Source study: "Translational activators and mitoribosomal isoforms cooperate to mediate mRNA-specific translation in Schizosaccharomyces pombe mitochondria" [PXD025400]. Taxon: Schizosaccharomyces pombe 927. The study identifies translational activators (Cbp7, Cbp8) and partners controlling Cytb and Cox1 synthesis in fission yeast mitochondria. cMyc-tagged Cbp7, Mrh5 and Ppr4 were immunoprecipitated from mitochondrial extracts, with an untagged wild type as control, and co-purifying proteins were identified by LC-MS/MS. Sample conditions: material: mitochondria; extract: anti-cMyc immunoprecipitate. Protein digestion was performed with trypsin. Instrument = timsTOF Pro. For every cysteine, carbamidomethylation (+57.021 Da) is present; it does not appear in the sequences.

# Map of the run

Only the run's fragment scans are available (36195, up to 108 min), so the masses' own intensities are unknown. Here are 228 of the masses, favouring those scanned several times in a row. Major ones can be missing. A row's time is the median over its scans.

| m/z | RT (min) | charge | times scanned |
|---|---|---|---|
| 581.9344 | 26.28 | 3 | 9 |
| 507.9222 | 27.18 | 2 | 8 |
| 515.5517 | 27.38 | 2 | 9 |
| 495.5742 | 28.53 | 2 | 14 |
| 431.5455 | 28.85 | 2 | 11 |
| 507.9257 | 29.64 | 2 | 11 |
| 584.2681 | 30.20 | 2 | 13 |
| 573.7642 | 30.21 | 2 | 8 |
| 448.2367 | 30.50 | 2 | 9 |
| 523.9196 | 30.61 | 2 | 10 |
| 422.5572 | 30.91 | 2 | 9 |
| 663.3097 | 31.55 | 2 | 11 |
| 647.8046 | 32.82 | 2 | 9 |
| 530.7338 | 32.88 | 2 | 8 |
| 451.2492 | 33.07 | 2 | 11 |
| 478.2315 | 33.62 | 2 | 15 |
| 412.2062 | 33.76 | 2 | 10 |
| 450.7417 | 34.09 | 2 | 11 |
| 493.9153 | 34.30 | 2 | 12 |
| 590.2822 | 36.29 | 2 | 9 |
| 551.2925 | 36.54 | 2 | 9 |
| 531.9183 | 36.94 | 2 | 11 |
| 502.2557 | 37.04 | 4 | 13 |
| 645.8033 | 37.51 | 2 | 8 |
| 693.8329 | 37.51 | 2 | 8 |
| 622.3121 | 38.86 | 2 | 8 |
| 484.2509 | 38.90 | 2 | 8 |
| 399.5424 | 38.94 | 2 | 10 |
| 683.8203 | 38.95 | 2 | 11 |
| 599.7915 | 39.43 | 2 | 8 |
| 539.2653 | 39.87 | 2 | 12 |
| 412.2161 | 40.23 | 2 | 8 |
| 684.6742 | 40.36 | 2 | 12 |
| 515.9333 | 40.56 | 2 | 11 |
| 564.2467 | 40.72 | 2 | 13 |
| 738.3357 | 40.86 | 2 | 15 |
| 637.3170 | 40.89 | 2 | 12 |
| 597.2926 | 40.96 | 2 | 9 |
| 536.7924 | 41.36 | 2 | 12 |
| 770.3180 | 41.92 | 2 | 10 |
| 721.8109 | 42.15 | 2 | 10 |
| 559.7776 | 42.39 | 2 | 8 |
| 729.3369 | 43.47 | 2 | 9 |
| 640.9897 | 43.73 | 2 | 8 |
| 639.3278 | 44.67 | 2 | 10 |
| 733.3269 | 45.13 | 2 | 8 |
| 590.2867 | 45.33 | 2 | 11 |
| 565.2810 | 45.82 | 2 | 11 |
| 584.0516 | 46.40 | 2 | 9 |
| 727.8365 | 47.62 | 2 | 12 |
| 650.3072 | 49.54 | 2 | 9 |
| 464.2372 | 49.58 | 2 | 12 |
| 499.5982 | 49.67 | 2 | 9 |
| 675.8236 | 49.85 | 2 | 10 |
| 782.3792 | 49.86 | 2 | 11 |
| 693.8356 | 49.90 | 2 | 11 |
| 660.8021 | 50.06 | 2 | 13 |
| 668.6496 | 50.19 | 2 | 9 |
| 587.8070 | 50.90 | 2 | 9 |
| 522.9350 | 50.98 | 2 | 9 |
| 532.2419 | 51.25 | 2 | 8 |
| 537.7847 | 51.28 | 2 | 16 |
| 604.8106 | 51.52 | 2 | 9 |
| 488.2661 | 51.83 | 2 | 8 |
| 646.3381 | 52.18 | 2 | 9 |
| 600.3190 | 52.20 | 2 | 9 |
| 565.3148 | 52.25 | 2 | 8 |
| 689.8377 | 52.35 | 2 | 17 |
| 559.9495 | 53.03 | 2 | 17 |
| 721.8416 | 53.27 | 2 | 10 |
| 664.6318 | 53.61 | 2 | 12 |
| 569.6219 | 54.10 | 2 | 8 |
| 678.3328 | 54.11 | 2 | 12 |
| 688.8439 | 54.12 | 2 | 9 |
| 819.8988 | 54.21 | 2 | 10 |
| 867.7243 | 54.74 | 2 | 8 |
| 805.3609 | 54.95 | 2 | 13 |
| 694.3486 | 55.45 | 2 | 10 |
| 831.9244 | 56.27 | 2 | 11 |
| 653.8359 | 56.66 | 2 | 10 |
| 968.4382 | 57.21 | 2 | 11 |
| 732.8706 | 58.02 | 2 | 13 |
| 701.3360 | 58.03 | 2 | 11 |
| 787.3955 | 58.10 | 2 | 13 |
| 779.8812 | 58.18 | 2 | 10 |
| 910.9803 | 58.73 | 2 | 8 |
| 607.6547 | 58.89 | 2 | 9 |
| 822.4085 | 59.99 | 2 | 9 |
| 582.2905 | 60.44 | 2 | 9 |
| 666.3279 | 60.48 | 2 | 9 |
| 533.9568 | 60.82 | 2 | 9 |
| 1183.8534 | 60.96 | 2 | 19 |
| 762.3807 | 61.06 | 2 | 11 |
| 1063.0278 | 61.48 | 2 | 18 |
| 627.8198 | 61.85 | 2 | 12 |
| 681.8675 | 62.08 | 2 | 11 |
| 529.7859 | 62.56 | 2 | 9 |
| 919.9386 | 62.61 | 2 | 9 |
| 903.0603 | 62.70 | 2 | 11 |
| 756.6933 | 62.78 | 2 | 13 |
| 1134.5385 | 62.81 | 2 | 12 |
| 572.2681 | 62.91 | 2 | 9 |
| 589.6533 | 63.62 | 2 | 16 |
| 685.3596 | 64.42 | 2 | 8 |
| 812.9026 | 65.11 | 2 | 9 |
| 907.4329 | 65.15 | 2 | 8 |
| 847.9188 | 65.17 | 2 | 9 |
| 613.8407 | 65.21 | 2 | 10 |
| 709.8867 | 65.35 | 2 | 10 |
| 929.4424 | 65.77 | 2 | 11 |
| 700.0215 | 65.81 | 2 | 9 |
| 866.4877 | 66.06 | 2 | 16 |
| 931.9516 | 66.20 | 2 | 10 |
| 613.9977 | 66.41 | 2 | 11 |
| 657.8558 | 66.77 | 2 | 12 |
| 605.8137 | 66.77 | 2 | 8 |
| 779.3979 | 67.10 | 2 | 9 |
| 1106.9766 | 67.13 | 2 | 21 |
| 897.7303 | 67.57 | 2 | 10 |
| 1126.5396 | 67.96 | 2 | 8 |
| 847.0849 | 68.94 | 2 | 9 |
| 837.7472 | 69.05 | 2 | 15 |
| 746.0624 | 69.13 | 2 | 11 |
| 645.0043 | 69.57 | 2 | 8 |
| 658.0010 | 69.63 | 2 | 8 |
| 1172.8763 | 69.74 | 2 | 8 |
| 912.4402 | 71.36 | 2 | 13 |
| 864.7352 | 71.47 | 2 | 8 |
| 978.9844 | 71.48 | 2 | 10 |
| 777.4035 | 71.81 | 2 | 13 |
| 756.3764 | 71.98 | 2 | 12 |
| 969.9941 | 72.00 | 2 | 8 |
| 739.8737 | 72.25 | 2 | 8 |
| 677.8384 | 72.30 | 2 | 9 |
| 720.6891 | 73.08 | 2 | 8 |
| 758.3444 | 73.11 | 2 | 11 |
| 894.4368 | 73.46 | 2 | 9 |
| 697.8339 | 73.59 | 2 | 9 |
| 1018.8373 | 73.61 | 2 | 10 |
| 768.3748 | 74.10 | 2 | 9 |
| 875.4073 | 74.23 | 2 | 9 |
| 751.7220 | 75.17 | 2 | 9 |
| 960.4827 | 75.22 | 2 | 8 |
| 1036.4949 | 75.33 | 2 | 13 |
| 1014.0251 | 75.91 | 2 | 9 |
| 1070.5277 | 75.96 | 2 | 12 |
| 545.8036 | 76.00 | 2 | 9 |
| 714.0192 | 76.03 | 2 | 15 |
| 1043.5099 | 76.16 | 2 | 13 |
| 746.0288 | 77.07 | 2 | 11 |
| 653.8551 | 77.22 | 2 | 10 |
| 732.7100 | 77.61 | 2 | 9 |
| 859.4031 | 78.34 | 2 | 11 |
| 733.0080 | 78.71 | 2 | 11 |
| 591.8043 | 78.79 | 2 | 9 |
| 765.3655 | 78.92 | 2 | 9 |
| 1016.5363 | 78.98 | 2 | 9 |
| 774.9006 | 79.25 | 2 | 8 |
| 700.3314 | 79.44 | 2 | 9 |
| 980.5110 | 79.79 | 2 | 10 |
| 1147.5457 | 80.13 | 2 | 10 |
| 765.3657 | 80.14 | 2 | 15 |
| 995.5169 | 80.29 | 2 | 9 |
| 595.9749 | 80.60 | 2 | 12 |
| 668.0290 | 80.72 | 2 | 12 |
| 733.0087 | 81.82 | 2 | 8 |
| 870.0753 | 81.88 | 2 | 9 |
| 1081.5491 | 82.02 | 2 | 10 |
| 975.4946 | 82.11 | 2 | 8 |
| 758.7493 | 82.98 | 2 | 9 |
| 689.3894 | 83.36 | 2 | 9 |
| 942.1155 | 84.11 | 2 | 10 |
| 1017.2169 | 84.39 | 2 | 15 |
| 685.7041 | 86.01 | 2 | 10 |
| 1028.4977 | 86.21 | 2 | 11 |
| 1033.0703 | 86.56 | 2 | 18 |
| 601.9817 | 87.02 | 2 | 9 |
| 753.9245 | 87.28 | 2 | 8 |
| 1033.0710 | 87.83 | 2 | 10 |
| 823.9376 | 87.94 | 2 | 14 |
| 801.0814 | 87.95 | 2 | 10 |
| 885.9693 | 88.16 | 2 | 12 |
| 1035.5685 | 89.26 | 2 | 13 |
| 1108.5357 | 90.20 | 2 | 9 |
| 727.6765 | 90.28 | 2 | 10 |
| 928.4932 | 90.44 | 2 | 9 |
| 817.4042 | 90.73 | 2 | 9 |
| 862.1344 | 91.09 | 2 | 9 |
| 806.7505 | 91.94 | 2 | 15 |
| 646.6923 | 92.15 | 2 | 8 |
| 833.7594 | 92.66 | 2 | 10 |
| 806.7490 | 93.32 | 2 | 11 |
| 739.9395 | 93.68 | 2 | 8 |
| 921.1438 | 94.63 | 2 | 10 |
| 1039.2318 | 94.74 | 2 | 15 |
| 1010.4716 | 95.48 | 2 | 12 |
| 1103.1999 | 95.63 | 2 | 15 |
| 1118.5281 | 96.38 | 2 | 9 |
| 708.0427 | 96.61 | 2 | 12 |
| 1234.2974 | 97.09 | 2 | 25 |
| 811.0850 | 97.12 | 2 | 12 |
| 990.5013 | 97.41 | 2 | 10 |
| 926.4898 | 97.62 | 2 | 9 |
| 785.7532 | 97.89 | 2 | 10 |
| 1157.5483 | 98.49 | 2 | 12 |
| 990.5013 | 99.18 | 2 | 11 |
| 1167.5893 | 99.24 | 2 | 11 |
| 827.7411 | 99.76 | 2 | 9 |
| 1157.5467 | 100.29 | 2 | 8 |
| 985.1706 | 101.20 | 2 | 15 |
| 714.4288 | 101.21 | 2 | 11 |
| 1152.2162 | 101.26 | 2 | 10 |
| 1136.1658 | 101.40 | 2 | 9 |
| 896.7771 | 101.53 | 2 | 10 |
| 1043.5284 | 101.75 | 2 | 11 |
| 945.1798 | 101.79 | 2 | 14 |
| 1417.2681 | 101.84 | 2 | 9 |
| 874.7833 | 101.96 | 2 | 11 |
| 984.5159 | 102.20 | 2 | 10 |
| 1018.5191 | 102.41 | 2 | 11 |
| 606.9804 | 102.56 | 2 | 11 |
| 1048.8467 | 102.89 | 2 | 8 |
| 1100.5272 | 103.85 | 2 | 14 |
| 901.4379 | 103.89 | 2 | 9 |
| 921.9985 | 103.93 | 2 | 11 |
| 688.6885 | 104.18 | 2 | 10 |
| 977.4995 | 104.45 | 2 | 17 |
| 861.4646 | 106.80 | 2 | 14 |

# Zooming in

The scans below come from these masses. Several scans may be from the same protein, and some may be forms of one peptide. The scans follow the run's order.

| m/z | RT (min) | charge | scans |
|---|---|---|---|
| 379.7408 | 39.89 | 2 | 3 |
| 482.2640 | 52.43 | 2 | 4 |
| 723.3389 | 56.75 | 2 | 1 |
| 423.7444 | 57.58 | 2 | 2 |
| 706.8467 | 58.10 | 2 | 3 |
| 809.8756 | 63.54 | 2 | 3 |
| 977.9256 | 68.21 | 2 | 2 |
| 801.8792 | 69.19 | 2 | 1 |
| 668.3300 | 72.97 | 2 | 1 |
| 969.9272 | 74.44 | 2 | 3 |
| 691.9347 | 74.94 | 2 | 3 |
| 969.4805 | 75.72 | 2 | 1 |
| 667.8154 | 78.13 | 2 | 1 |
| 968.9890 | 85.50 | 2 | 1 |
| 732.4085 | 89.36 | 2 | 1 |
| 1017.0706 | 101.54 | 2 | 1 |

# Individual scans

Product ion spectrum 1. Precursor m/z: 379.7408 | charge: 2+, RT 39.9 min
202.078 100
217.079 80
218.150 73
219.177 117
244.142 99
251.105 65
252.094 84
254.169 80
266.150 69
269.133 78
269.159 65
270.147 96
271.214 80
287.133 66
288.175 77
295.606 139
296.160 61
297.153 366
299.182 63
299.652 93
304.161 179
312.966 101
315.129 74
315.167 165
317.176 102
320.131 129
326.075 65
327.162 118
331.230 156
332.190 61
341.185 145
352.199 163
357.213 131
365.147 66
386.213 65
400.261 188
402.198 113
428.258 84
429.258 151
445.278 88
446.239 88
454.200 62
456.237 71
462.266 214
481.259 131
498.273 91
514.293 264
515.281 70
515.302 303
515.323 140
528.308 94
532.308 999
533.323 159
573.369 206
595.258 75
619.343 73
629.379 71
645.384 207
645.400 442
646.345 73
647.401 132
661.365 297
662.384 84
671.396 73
Ranking: {"LISNLAK": 0.95}
Identified fragments:
| m/z | ion |
|---|---|
| 218.150 | y2 |
| 315.167 | int. ISN |
| 331.230 | y3 |
| 428.258 | b4 |
| 445.278 | y4 |
| 514.293 | y5-H2O |
| 515.281 | y5-NH3 |
| 532.308 | y5 |
| 645.400 | y6 |

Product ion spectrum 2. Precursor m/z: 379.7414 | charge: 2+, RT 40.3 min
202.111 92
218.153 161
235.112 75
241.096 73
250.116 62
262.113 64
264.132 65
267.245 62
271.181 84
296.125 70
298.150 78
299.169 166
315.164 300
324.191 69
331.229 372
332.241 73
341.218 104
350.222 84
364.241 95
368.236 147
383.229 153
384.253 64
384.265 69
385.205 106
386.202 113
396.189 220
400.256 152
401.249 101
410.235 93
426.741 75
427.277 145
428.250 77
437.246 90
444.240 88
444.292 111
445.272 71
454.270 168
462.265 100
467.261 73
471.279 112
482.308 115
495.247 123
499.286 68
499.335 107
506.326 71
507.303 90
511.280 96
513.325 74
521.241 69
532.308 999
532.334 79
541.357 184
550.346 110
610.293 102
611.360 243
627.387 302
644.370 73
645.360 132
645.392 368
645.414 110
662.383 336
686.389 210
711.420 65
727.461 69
Same precursor as scan 1 and at about the same time. Shared peaks include that scan's b4, y2, y3, y4, y5 and y6.
Ranking: {"LISNLAK": 0.95}
Identified fragments:
| m/z | ion |
|---|---|
| 218.153 | y2 |
| 299.169 | int. NLA |
| 315.164 | int. ISN |
| 331.229 | y3 |
| 386.202 | int. SNLA |
| 400.256 | a4 |
| 410.235 | b4-H2O |
| 428.250 | b4 |
| 445.272 | y4 |
| 532.308 | y5 |
| 627.387 | y6-H2O |
| 645.392 | y6 |

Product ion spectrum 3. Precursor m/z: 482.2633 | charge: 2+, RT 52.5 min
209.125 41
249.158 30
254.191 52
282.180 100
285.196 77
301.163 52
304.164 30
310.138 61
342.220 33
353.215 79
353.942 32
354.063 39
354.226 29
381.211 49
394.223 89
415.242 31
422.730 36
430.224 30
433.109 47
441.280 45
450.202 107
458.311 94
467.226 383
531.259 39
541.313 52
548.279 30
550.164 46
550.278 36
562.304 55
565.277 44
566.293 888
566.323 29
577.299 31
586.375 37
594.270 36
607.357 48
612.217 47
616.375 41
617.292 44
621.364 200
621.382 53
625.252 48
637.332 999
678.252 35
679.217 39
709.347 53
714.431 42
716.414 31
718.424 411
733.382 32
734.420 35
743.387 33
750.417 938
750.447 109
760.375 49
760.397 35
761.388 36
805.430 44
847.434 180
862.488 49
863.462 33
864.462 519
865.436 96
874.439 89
Ranking: {"VNLAVYER": 0.99}
Identified fragments:
| m/z | ion |
|---|---|
| 304.164 | y2 |
| 381.211 | b4-NH3 |
| 450.202 | y3-NH3 |
| 467.226 | y3 |
| 548.279 | y4-H2O |
| 566.293 | y4 |
| 637.332 | y5 |
| 733.382 | y6-NH3 |
| 750.417 | y6 |
| 847.434 | y7-NH3 |
| 864.462 | y7 |

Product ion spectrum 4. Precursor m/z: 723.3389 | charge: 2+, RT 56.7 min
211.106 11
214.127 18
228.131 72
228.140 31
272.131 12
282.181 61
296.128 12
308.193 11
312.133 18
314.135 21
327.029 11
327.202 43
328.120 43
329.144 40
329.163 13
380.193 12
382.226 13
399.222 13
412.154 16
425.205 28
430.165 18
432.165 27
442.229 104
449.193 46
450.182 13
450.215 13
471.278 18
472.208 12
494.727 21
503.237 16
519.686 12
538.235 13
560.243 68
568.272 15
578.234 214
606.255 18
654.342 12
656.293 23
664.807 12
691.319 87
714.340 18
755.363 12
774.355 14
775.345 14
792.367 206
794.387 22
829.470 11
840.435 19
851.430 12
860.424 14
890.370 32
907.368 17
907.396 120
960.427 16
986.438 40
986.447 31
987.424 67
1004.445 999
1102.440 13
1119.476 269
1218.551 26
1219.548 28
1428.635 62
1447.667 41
Ranking: {"LNVDPDTIECNR": 0.99}
Identified fragments:
| m/z | ion |
|---|---|
| 211.106 | b2-NH3 |
| 228.131 | b2 |
| 272.131 | y2-NH3 |
| 314.135 | int. PDT |
| 327.202 | b3 |
| 329.144 | int. NVD |
| 425.205 | b4-NH3 |
| 432.165 | y3-NH3 |
| 442.229 | b4 |
| 449.193 | y3 |
| 560.243 | y9 2+ |
| 578.234 | y4 |
| 691.319 | y5 |
| 714.340 | prec-H2O 2+ |
| 755.363 | b7 |
| 774.355 | y6-H2O |
| 775.345 | y6-NH3 |
| 792.367 | y6 |
| 890.370 | y7-NH3 |
| 907.396 | y7 |
| 986.438 | y8-H2O |
| 987.424 | y8-NH3 |
| 1004.445 | y8 |
| 1102.440 | y9-NH3 |
| 1119.476 | y9 |
| 1218.551 | y10 |
| 1219.548 | y10 isotope |

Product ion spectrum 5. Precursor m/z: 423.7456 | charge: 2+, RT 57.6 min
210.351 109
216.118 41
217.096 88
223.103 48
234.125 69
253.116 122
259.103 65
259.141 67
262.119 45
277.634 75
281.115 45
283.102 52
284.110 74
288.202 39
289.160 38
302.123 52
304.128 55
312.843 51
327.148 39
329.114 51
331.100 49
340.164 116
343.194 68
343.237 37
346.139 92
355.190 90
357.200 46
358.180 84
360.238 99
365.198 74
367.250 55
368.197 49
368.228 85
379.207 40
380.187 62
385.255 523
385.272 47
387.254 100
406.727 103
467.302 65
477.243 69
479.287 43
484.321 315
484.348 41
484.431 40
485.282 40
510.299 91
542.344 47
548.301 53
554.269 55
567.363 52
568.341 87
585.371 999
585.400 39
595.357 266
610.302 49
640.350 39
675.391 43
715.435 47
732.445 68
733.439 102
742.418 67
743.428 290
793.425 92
Ranking: {"NFTVPIR": 0.99}
Identified fragments:
| m/z | ion |
|---|---|
| 234.125 | a2 |
| 262.119 | b2 |
| 288.202 | y2 |
| 346.139 | b3-NH3 |
| 368.228 | y3-NH3 |
| 385.255 | y3 |
| 467.302 | y4-NH3 |
| 484.321 | y4 |
| 567.363 | y5-H2O |
| 568.341 | y5-NH3 |
| 585.371 | y5 |
| 732.445 | y6 |

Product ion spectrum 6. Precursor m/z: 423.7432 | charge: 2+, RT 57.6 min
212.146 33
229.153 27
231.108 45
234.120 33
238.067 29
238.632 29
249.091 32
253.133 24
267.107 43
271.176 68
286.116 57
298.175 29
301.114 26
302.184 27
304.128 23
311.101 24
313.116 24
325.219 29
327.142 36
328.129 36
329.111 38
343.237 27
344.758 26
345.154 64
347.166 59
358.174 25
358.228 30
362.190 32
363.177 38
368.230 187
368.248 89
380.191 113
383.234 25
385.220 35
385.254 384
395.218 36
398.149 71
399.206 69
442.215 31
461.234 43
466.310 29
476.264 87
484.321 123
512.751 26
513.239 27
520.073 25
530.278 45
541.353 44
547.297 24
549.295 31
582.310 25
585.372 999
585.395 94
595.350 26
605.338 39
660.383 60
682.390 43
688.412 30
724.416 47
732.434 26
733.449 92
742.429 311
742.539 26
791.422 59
The same precursor as scan 5 and at about the same time. Recurring here: scan 5's y3, y4, y5 and y6.
Ranking: {"NFTVPIR": 0.99}
Identified fragments:
| m/z | ion |
|---|---|
| 234.120 | a2 |
| 271.176 | y2-NH3 |
| 298.175 | int. TVP |
| 345.154 | b3-H2O |
| 368.230 | y3-NH3 |
| 385.254 | y3 |
| 466.310 | y4-H2O |
| 484.321 | y4 |
| 585.372 | y5 |
| 732.434 | y6 |

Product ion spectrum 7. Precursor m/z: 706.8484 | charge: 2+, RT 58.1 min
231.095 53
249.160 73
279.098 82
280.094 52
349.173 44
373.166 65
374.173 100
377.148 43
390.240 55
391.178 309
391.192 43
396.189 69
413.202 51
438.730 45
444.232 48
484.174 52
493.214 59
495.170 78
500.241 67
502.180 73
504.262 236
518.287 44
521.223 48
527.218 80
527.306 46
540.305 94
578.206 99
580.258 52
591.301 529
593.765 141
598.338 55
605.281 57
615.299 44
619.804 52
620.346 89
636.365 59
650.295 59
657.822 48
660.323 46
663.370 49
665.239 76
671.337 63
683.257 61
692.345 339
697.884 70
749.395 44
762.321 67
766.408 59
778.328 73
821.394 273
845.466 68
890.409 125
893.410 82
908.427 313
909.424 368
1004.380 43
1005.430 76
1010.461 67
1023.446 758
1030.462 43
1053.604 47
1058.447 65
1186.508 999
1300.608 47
Ranking: {"LLYDSETSIEDK": 0.99}
Identified fragments:
| m/z | ion |
|---|---|
| 279.098 | int. YD |
| 373.166 | y3-H2O |
| 390.240 | b3 |
| 391.178 | y3 |
| 495.170 | int. YDSE |
| 504.262 | y4 |
| 591.301 | y5 |
| 593.765 | y10 2+ |
| 650.295 | y11 2+ |
| 692.345 | y6 |
| 821.394 | y7 |
| 890.409 | y8-H2O |
| 908.427 | y8 |
| 909.424 | b8 |
| 1005.430 | y9-H2O |
| 1023.446 | y9 |
| 1186.508 | y10 |

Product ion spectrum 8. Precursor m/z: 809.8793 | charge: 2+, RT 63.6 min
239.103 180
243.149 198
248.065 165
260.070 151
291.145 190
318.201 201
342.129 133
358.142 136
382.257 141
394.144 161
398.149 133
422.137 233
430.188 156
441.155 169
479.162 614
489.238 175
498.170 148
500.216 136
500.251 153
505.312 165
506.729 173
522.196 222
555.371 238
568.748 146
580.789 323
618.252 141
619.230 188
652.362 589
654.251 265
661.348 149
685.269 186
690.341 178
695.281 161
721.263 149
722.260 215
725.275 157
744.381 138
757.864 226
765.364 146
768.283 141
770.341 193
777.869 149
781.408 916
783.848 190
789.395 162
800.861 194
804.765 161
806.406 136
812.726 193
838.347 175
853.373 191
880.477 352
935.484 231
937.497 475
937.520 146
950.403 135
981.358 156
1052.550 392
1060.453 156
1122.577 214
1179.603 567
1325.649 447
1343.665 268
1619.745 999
Ranking: {"EM[Oxidation]YGANGVEFSSLAK": 0.90}
Identified fragments:
| m/z | ion |
|---|---|
| 422.137 | b3-H2O |
| 479.162 | b4-H2O |
| 618.252 | b6-CH4SO |
| 652.362 | y6 |
| 721.263 | b7-H2O |
| 777.869 | prec-CH4SO 2+ |
| 781.408 | y7 |
| 800.861 | prec-H2O 2+ |
| 838.347 | b8 |
| 880.477 | y8 |
| 937.497 | y9 |
| 1122.577 | y11 |
| 1179.603 | y12 |

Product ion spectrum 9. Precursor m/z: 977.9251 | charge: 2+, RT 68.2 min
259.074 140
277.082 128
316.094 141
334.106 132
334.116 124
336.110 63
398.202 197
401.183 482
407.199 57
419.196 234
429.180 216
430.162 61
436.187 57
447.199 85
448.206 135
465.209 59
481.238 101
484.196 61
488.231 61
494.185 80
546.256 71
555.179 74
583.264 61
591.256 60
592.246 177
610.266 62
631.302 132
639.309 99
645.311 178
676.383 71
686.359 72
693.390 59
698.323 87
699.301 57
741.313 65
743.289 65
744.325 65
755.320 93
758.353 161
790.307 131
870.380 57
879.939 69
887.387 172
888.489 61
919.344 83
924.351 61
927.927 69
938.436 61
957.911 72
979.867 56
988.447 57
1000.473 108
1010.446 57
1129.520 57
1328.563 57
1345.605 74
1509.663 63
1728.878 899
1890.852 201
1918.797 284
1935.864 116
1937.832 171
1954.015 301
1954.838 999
Ranking: {"EM[Oxidation]GIYDTELENYGNYK": 0.99}
Identified fragments:
| m/z | ion |
|---|---|
| 259.074 | b2-H2O |
| 277.082 | b2 |
| 316.094 | b3-H2O |
| 334.106 | b3 |
| 407.199 | y3-NH3 |
| 419.196 | a4 |
| 429.180 | b4-H2O |
| 447.199 | b4 |
| 481.238 | y4 |
| 546.256 | b5-CH4SO |
| 592.246 | b5-H2O |
| 610.266 | b5 |
| 741.313 | y6-NH3 |
| 758.353 | y6 |
| 870.380 | y7-NH3 |
| 887.387 | y7 |
| 1000.473 | y8 |
| 1129.520 | y9 |
| 1328.563 | y11-NH3 |
| 1345.605 | y11 |
| 1954.838 | prec |

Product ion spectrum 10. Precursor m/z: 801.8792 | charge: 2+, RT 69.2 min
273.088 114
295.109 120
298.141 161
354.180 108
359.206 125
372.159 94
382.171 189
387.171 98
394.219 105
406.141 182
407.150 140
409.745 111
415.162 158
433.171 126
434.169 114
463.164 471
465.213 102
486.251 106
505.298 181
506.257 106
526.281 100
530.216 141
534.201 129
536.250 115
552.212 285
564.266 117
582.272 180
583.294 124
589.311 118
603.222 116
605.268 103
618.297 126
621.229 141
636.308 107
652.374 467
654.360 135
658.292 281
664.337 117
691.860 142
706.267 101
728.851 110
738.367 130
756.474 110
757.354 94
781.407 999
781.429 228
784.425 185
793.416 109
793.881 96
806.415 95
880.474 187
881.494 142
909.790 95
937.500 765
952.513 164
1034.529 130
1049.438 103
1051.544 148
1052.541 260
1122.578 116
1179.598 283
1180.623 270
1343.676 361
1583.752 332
Compared with scan 8, this peptide measures about 16.00 Da lighter. The peaks in common include that scan's y6, y7, y8, y9, y11 and y12.
Ranking: {"EMYGANGVEFSSLAK": 0.99}
Identified fragments:
| m/z | ion |
|---|---|
| 406.141 | b3-H2O |
| 463.164 | b4-H2O |
| 505.298 | y5 |
| 526.281 | y10 2+ |
| 534.201 | b5-H2O |
| 552.212 | b5 |
| 652.374 | y6 |
| 728.851 | y14-NH3 2+ |
| 781.407 | y7 |
| 880.474 | y8 |
| 937.500 | y9 |
| 1051.544 | y10 |
| 1122.578 | y11 |
| 1179.598 | y12 |

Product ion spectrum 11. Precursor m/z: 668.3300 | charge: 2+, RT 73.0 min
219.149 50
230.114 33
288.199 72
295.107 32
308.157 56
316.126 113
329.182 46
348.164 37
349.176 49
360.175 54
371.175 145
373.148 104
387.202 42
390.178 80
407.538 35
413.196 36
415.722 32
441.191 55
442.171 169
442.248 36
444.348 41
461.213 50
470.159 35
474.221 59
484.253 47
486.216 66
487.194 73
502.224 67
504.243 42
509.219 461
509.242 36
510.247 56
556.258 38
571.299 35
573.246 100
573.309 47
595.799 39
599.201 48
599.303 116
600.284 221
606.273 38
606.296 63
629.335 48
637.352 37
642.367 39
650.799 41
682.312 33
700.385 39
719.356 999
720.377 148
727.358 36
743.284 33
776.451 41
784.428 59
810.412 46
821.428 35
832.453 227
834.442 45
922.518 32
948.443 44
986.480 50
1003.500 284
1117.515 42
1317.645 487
Ranking: {"QGFGNLPICMAK": 0.90}
Identified fragments:
| m/z | ion |
|---|---|
| 316.126 | b3-NH3 |
| 371.175 | int. PIC |
| 373.148 | b4-NH3 |
| 390.178 | b4 |
| 486.216 | b5-H2O |
| 487.194 | b5-NH3 |
| 509.219 | y4 |
| 595.799 | y11-NH3 2+ |
| 599.303 | b6-H2O |
| 600.284 | b6-NH3 |
| 719.356 | y6 |
| 810.412 | b8-NH3 |
| 832.453 | y7 |
| 986.480 | y9-NH3 |
| 1003.500 | y9 |

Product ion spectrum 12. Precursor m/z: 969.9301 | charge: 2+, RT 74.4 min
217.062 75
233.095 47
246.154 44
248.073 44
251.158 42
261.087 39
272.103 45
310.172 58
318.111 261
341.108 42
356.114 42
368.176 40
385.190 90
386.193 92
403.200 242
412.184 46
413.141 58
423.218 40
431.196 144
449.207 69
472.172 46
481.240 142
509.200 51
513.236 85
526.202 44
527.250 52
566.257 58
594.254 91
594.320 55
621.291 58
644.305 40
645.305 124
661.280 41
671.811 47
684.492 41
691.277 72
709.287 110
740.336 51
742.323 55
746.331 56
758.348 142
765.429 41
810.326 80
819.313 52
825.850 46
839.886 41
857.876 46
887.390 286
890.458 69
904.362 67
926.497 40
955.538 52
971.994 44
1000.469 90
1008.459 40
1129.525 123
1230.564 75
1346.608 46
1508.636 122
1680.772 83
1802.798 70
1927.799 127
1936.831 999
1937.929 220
Relative to scan 9, this peptide measures about 15.99 Da lighter. The peaks in common include scan 9's y4, y6, y7, y8 and y9. Moved by the same mass: scan 9's b2 to 261.087, b3 to 318.111.
Ranking: {"EMGIYDTELENYGNYK": 0.99}
Identified fragments:
| m/z | ion |
|---|---|
| 233.095 | a2 |
| 261.087 | b2 |
| 310.172 | y2 |
| 318.111 | b3 |
| 403.200 | a4 |
| 431.196 | b4 |
| 481.240 | y4 |
| 594.254 | b5 |
| 644.305 | y5 |
| 691.277 | b6-H2O |
| 709.287 | b6 |
| 746.331 | y12-NH3 2+ |
| 758.348 | y6 |
| 810.326 | b7 |
| 839.886 | y14 2+ |
| 887.390 | y7 |
| 1000.469 | y8 |
| 1129.525 | y9 |
| 1230.564 | y10 |
| 1508.636 | y12 |

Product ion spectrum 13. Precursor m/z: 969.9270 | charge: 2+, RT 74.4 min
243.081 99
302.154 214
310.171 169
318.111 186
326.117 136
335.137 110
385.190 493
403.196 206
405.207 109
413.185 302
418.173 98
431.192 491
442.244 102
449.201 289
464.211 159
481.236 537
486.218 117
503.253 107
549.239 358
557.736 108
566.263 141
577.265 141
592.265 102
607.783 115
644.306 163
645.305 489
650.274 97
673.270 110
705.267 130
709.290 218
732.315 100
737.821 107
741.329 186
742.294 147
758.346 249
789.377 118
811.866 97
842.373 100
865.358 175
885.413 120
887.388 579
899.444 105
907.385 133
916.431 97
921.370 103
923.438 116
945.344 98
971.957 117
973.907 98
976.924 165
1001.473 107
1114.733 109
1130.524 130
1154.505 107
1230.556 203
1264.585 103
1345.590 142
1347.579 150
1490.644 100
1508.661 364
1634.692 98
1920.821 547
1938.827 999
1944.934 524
Same precursor as scan 12 and at about the same time. The peaks in common include that scan's b6, y2, y4, y5, y6, y7, y10 and y12.
Ranking: {"EMGIYDTELENYGNYK": 0.99}
Identified fragments:
| m/z | ion |
|---|---|
| 243.081 | b2-H2O |
| 302.154 | int. MGI |
| 310.171 | y2 |
| 318.111 | b3 |
| 335.137 | int. NYG |
| 413.185 | b4-H2O |
| 431.192 | b4 |
| 449.201 | int. GIYD |
| 464.211 | y4-NH3 |
| 481.236 | y4 |
| 486.218 | int. ELEN |
| 644.306 | y5 |
| 709.290 | b6 |
| 741.329 | y6-NH3 |
| 758.346 | y6 |
| 887.388 | y7 |
| 921.370 | b8-H2O |
| 1230.556 | y10 |
| 1345.590 | y11 |
| 1490.644 | y12-H2O |
| 1508.661 | y12 |
| 1938.827 | prec |

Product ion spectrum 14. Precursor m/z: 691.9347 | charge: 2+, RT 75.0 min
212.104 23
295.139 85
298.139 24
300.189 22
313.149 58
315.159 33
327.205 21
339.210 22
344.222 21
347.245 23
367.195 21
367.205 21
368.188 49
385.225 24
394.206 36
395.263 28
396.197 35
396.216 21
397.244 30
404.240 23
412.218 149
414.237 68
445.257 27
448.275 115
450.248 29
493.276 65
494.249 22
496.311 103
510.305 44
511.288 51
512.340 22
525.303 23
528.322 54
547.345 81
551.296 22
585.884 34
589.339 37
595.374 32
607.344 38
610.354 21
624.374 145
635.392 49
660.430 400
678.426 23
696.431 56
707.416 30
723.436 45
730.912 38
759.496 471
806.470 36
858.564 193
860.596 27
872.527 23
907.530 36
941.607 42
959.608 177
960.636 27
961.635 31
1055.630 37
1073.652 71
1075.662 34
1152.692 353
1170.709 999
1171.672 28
Ranking: {"LVPNTVVLVTTVK": 0.99}
Identified fragments:
| m/z | ion |
|---|---|
| 212.104 | int. PN |
| 295.139 | int. PNT-H2O |
| 300.189 | int. TVV |
| 313.149 | int. PNT |
| 412.218 | int. VPNT |
| 414.237 | int. NTVV |
| 448.275 | y4 |
| 511.288 | int. PNTVV |
| 525.303 | b5 |
| 528.322 | y10-H2O 2+ |
| 547.345 | y5 |
| 607.344 | b6-NH3 |
| 624.374 | b6 |
| 635.392 | y12 2+ |
| 660.430 | y6 |
| 723.436 | b7 |
| 759.496 | y7 |
| 858.564 | y8 |
| 941.607 | y9-H2O |
| 959.608 | y9 |
| 1073.652 | y10 |
| 1152.692 | y11-H2O |
| 1170.709 | y11 |

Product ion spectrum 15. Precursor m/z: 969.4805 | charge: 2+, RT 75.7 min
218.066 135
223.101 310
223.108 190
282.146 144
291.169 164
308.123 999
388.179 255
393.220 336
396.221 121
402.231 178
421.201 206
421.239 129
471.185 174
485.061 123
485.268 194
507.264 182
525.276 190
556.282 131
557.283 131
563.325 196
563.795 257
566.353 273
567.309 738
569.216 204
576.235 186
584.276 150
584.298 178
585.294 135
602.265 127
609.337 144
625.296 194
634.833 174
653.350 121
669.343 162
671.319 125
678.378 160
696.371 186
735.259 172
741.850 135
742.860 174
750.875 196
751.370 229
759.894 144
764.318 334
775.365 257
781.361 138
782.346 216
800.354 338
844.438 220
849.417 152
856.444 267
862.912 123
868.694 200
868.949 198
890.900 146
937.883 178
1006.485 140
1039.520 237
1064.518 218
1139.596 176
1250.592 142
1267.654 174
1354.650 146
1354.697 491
Ranking: {"SYGLYSQTETLQYLGSK": 0.99}
Identified fragments:
| m/z | ion |
|---|---|
| 223.108 | a2 |
| 291.169 | y3 |
| 308.123 | b3 |
| 421.201 | b4 |
| 567.309 | y5 |
| 584.276 | b5 |
| 669.343 | y12-NH3 2+ |
| 750.875 | y13-NH3 2+ |
| 751.370 | y13-NH3 2+ isotope |
| 781.361 | b7-H2O |
| 782.346 | b7-NH3 |
| 844.438 | y15 2+ |
| 1139.596 | y10 |
| 1267.654 | y11 |
| 1354.697 | y12 |

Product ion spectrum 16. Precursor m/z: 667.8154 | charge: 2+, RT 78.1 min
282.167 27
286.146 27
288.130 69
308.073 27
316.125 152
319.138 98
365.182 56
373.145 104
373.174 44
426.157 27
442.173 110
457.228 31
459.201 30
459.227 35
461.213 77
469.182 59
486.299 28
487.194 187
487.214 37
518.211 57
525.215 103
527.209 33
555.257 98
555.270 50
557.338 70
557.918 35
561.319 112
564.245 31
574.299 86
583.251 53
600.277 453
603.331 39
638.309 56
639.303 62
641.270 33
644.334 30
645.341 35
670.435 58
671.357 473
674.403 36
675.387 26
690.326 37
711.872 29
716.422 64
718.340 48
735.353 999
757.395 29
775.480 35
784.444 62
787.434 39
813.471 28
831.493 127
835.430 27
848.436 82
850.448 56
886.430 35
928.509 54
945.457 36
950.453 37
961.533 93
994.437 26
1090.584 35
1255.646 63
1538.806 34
Ranking: {"[Gln->pyro-Glu]-QGFGNLPICM[Oxidation]AK": 0.99}
Identified fragments:
| m/z | ion |
|---|---|
| 288.130 | a3 |
| 308.073 | int. CM[Oxidation] |
| 316.125 | b3 |
| 319.138 | int. FGN |
| 365.182 | y3 |
| 373.145 | b4 |
| 459.201 | a5 |
| 461.213 | y4-CH4SO |
| 469.182 | b5-H2O |
| 487.194 | b5 |
| 518.211 | int. PICM[Oxidation] |
| 525.215 | y4 |
| 574.299 | y5-CH4SO |
| 583.251 | b6-NH3 |
| 600.277 | b6 |
| 638.309 | y5 |
| 671.357 | y6-CH4SO |
| 735.353 | y6 |
| 848.436 | y7 |
| 945.457 | y8-NH3 |

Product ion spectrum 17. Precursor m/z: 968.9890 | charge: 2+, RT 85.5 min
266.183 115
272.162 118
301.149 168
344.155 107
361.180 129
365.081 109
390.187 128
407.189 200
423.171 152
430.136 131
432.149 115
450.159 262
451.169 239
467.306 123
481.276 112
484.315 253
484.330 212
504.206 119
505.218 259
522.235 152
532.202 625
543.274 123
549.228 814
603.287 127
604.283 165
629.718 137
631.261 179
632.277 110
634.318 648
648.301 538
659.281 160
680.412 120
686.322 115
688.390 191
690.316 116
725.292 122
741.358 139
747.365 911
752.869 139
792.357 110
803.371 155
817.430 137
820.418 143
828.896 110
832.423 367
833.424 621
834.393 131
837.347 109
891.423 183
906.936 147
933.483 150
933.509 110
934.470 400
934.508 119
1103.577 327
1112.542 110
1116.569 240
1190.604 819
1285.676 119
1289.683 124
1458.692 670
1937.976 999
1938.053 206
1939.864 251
Ranking: {"DGNYVVVSGITPTPFGEGK": 0.99}
Identified fragments:
| m/z | ion |
|---|---|
| 272.162 | int. GIT |
| 432.149 | b4-H2O |
| 450.159 | b4 |
| 532.202 | b5-NH3 |
| 549.228 | b5 |
| 631.261 | b6-NH3 |
| 634.318 | y6 |
| 648.301 | b6 |
| 747.365 | b7 |
| 817.430 | y16-NH3 2+ |
| 832.423 | y8 |
| 834.393 | b8 |
| 891.423 | b9 |
| 933.483 | y9 |
| 1103.577 | y11 |
| 1190.604 | y12 |
| 1289.683 | y13 |

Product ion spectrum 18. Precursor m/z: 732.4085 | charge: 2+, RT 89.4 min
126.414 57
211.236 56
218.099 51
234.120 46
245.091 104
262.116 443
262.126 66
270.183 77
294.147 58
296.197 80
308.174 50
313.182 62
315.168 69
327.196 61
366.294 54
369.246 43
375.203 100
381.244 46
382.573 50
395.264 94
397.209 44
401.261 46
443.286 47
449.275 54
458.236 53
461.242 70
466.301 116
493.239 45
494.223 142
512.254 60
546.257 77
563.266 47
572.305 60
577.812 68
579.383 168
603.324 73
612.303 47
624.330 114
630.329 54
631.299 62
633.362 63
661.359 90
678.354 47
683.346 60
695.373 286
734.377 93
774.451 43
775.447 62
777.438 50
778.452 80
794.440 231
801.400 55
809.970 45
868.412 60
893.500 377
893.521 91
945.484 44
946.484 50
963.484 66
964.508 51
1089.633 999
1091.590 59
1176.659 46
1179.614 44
Ranking: {"FNIPVVVAINSYK": 0.90}
Identified fragments:
| m/z | ion |
|---|---|
| 234.120 | a2 |
| 245.091 | b2-NH3 |
| 262.116 | b2 |
| 270.183 | int. VVA |
| 296.197 | int. PVV |
| 315.168 | int. INS |
| 375.203 | b3 |
| 395.264 | int. PVVV |
| 397.209 | y3 |
| 466.301 | int. PVVVA |
| 493.239 | y4-H2O |
| 494.223 | y4-NH3 |
| 579.383 | int. PVVVAI |
| 624.330 | y5 |
| 678.354 | y6-NH3 |
| 695.373 | y6 |
| 794.440 | y7 |
| 893.500 | y8 |
| 1089.633 | y10 |

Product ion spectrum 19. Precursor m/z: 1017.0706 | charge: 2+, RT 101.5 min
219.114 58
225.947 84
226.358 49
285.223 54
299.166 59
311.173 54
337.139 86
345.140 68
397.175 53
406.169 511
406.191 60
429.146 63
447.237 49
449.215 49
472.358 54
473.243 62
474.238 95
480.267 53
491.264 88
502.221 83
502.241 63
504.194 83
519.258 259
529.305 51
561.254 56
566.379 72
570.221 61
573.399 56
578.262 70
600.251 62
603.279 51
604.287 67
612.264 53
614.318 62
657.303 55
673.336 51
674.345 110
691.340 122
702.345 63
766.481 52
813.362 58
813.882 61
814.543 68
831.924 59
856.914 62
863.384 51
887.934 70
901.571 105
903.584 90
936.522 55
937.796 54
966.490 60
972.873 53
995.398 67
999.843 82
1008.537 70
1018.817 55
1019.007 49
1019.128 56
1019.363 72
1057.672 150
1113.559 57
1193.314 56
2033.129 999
Ranking: {"YGNAITAGDLGVSGALTVLLK": 0.90}
Identified fragments:
| m/z | ion |
|---|---|
| 345.140 | int. TAGD |
| 406.169 | b4 |
| 472.358 | y4 |
| 491.264 | a5 |
| 502.221 | b5-NH3 |
| 519.258 | b5 |
| 573.399 | y5 |
| 603.279 | b6-NH3 |
| 673.336 | b7-H2O |
| 691.340 | b7 |
| 814.543 | y8 |
| 863.384 | b9 |
| 901.571 | y9 |
| 1008.537 | prec-NH3 2+ |
| 1057.672 | y11 |
| 2033.129 | prec |

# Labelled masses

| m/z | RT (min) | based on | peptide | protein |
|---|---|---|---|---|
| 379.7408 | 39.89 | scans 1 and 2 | LISNLAK | ade9 (or a close relative) |
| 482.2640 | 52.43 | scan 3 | VNLAVYER | ade9 |
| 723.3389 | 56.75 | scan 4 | LNVDPDTIECNR | ade9 |
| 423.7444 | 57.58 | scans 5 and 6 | NFTVPIR | ade9 (or a close relative) |
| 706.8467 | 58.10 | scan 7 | LLYDSETSIEDK | ade9 |
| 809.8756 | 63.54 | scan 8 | EM[Oxidation]YGANGVEFSSLAK | ade9 |
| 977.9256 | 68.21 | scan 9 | EM[Oxidation]GIYDTELENYGNYK | ade9 |
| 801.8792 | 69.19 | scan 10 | EMYGANGVEFSSLAK | ade9 |
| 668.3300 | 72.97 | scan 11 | QGFGNLPICMAK | ade9 |
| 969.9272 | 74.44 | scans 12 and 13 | EMGIYDTELENYGNYK | ade9 |
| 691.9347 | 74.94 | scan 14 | LVPNTVVLVTTVK | ade9 |
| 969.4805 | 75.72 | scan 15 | SYGLYSQTETLQYLGSK | rpa2 |
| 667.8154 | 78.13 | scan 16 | [Gln->pyro-Glu]-QGFGNLPICM[Oxidation]AK | ade9 |
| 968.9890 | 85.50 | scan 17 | DGNYVVVSGITPTPFGEGK | ade9 |
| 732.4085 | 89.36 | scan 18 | FNIPVVVAINSYK | ade9 |
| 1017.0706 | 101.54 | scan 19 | YGNAITAGDLGVSGALTVLLK | ade9 |

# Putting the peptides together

- Scans 1, 2, 3, 4, 5, 6, 7, 8, 9, 10, 11, 12, 13, 14, 16, 17, 18 and 19: 12 peptides of C-1-tetrahydrofolate synthase, mitochondrial (ade9, O43007). These scans cover residues 355-377, 380-387, 393-411, 549-560, 624-644, 726-738, 784-796, 852-863, 870-884, 893-904 and 921-927 of its 972 residues. 2 of the peptides could also come from a close relative.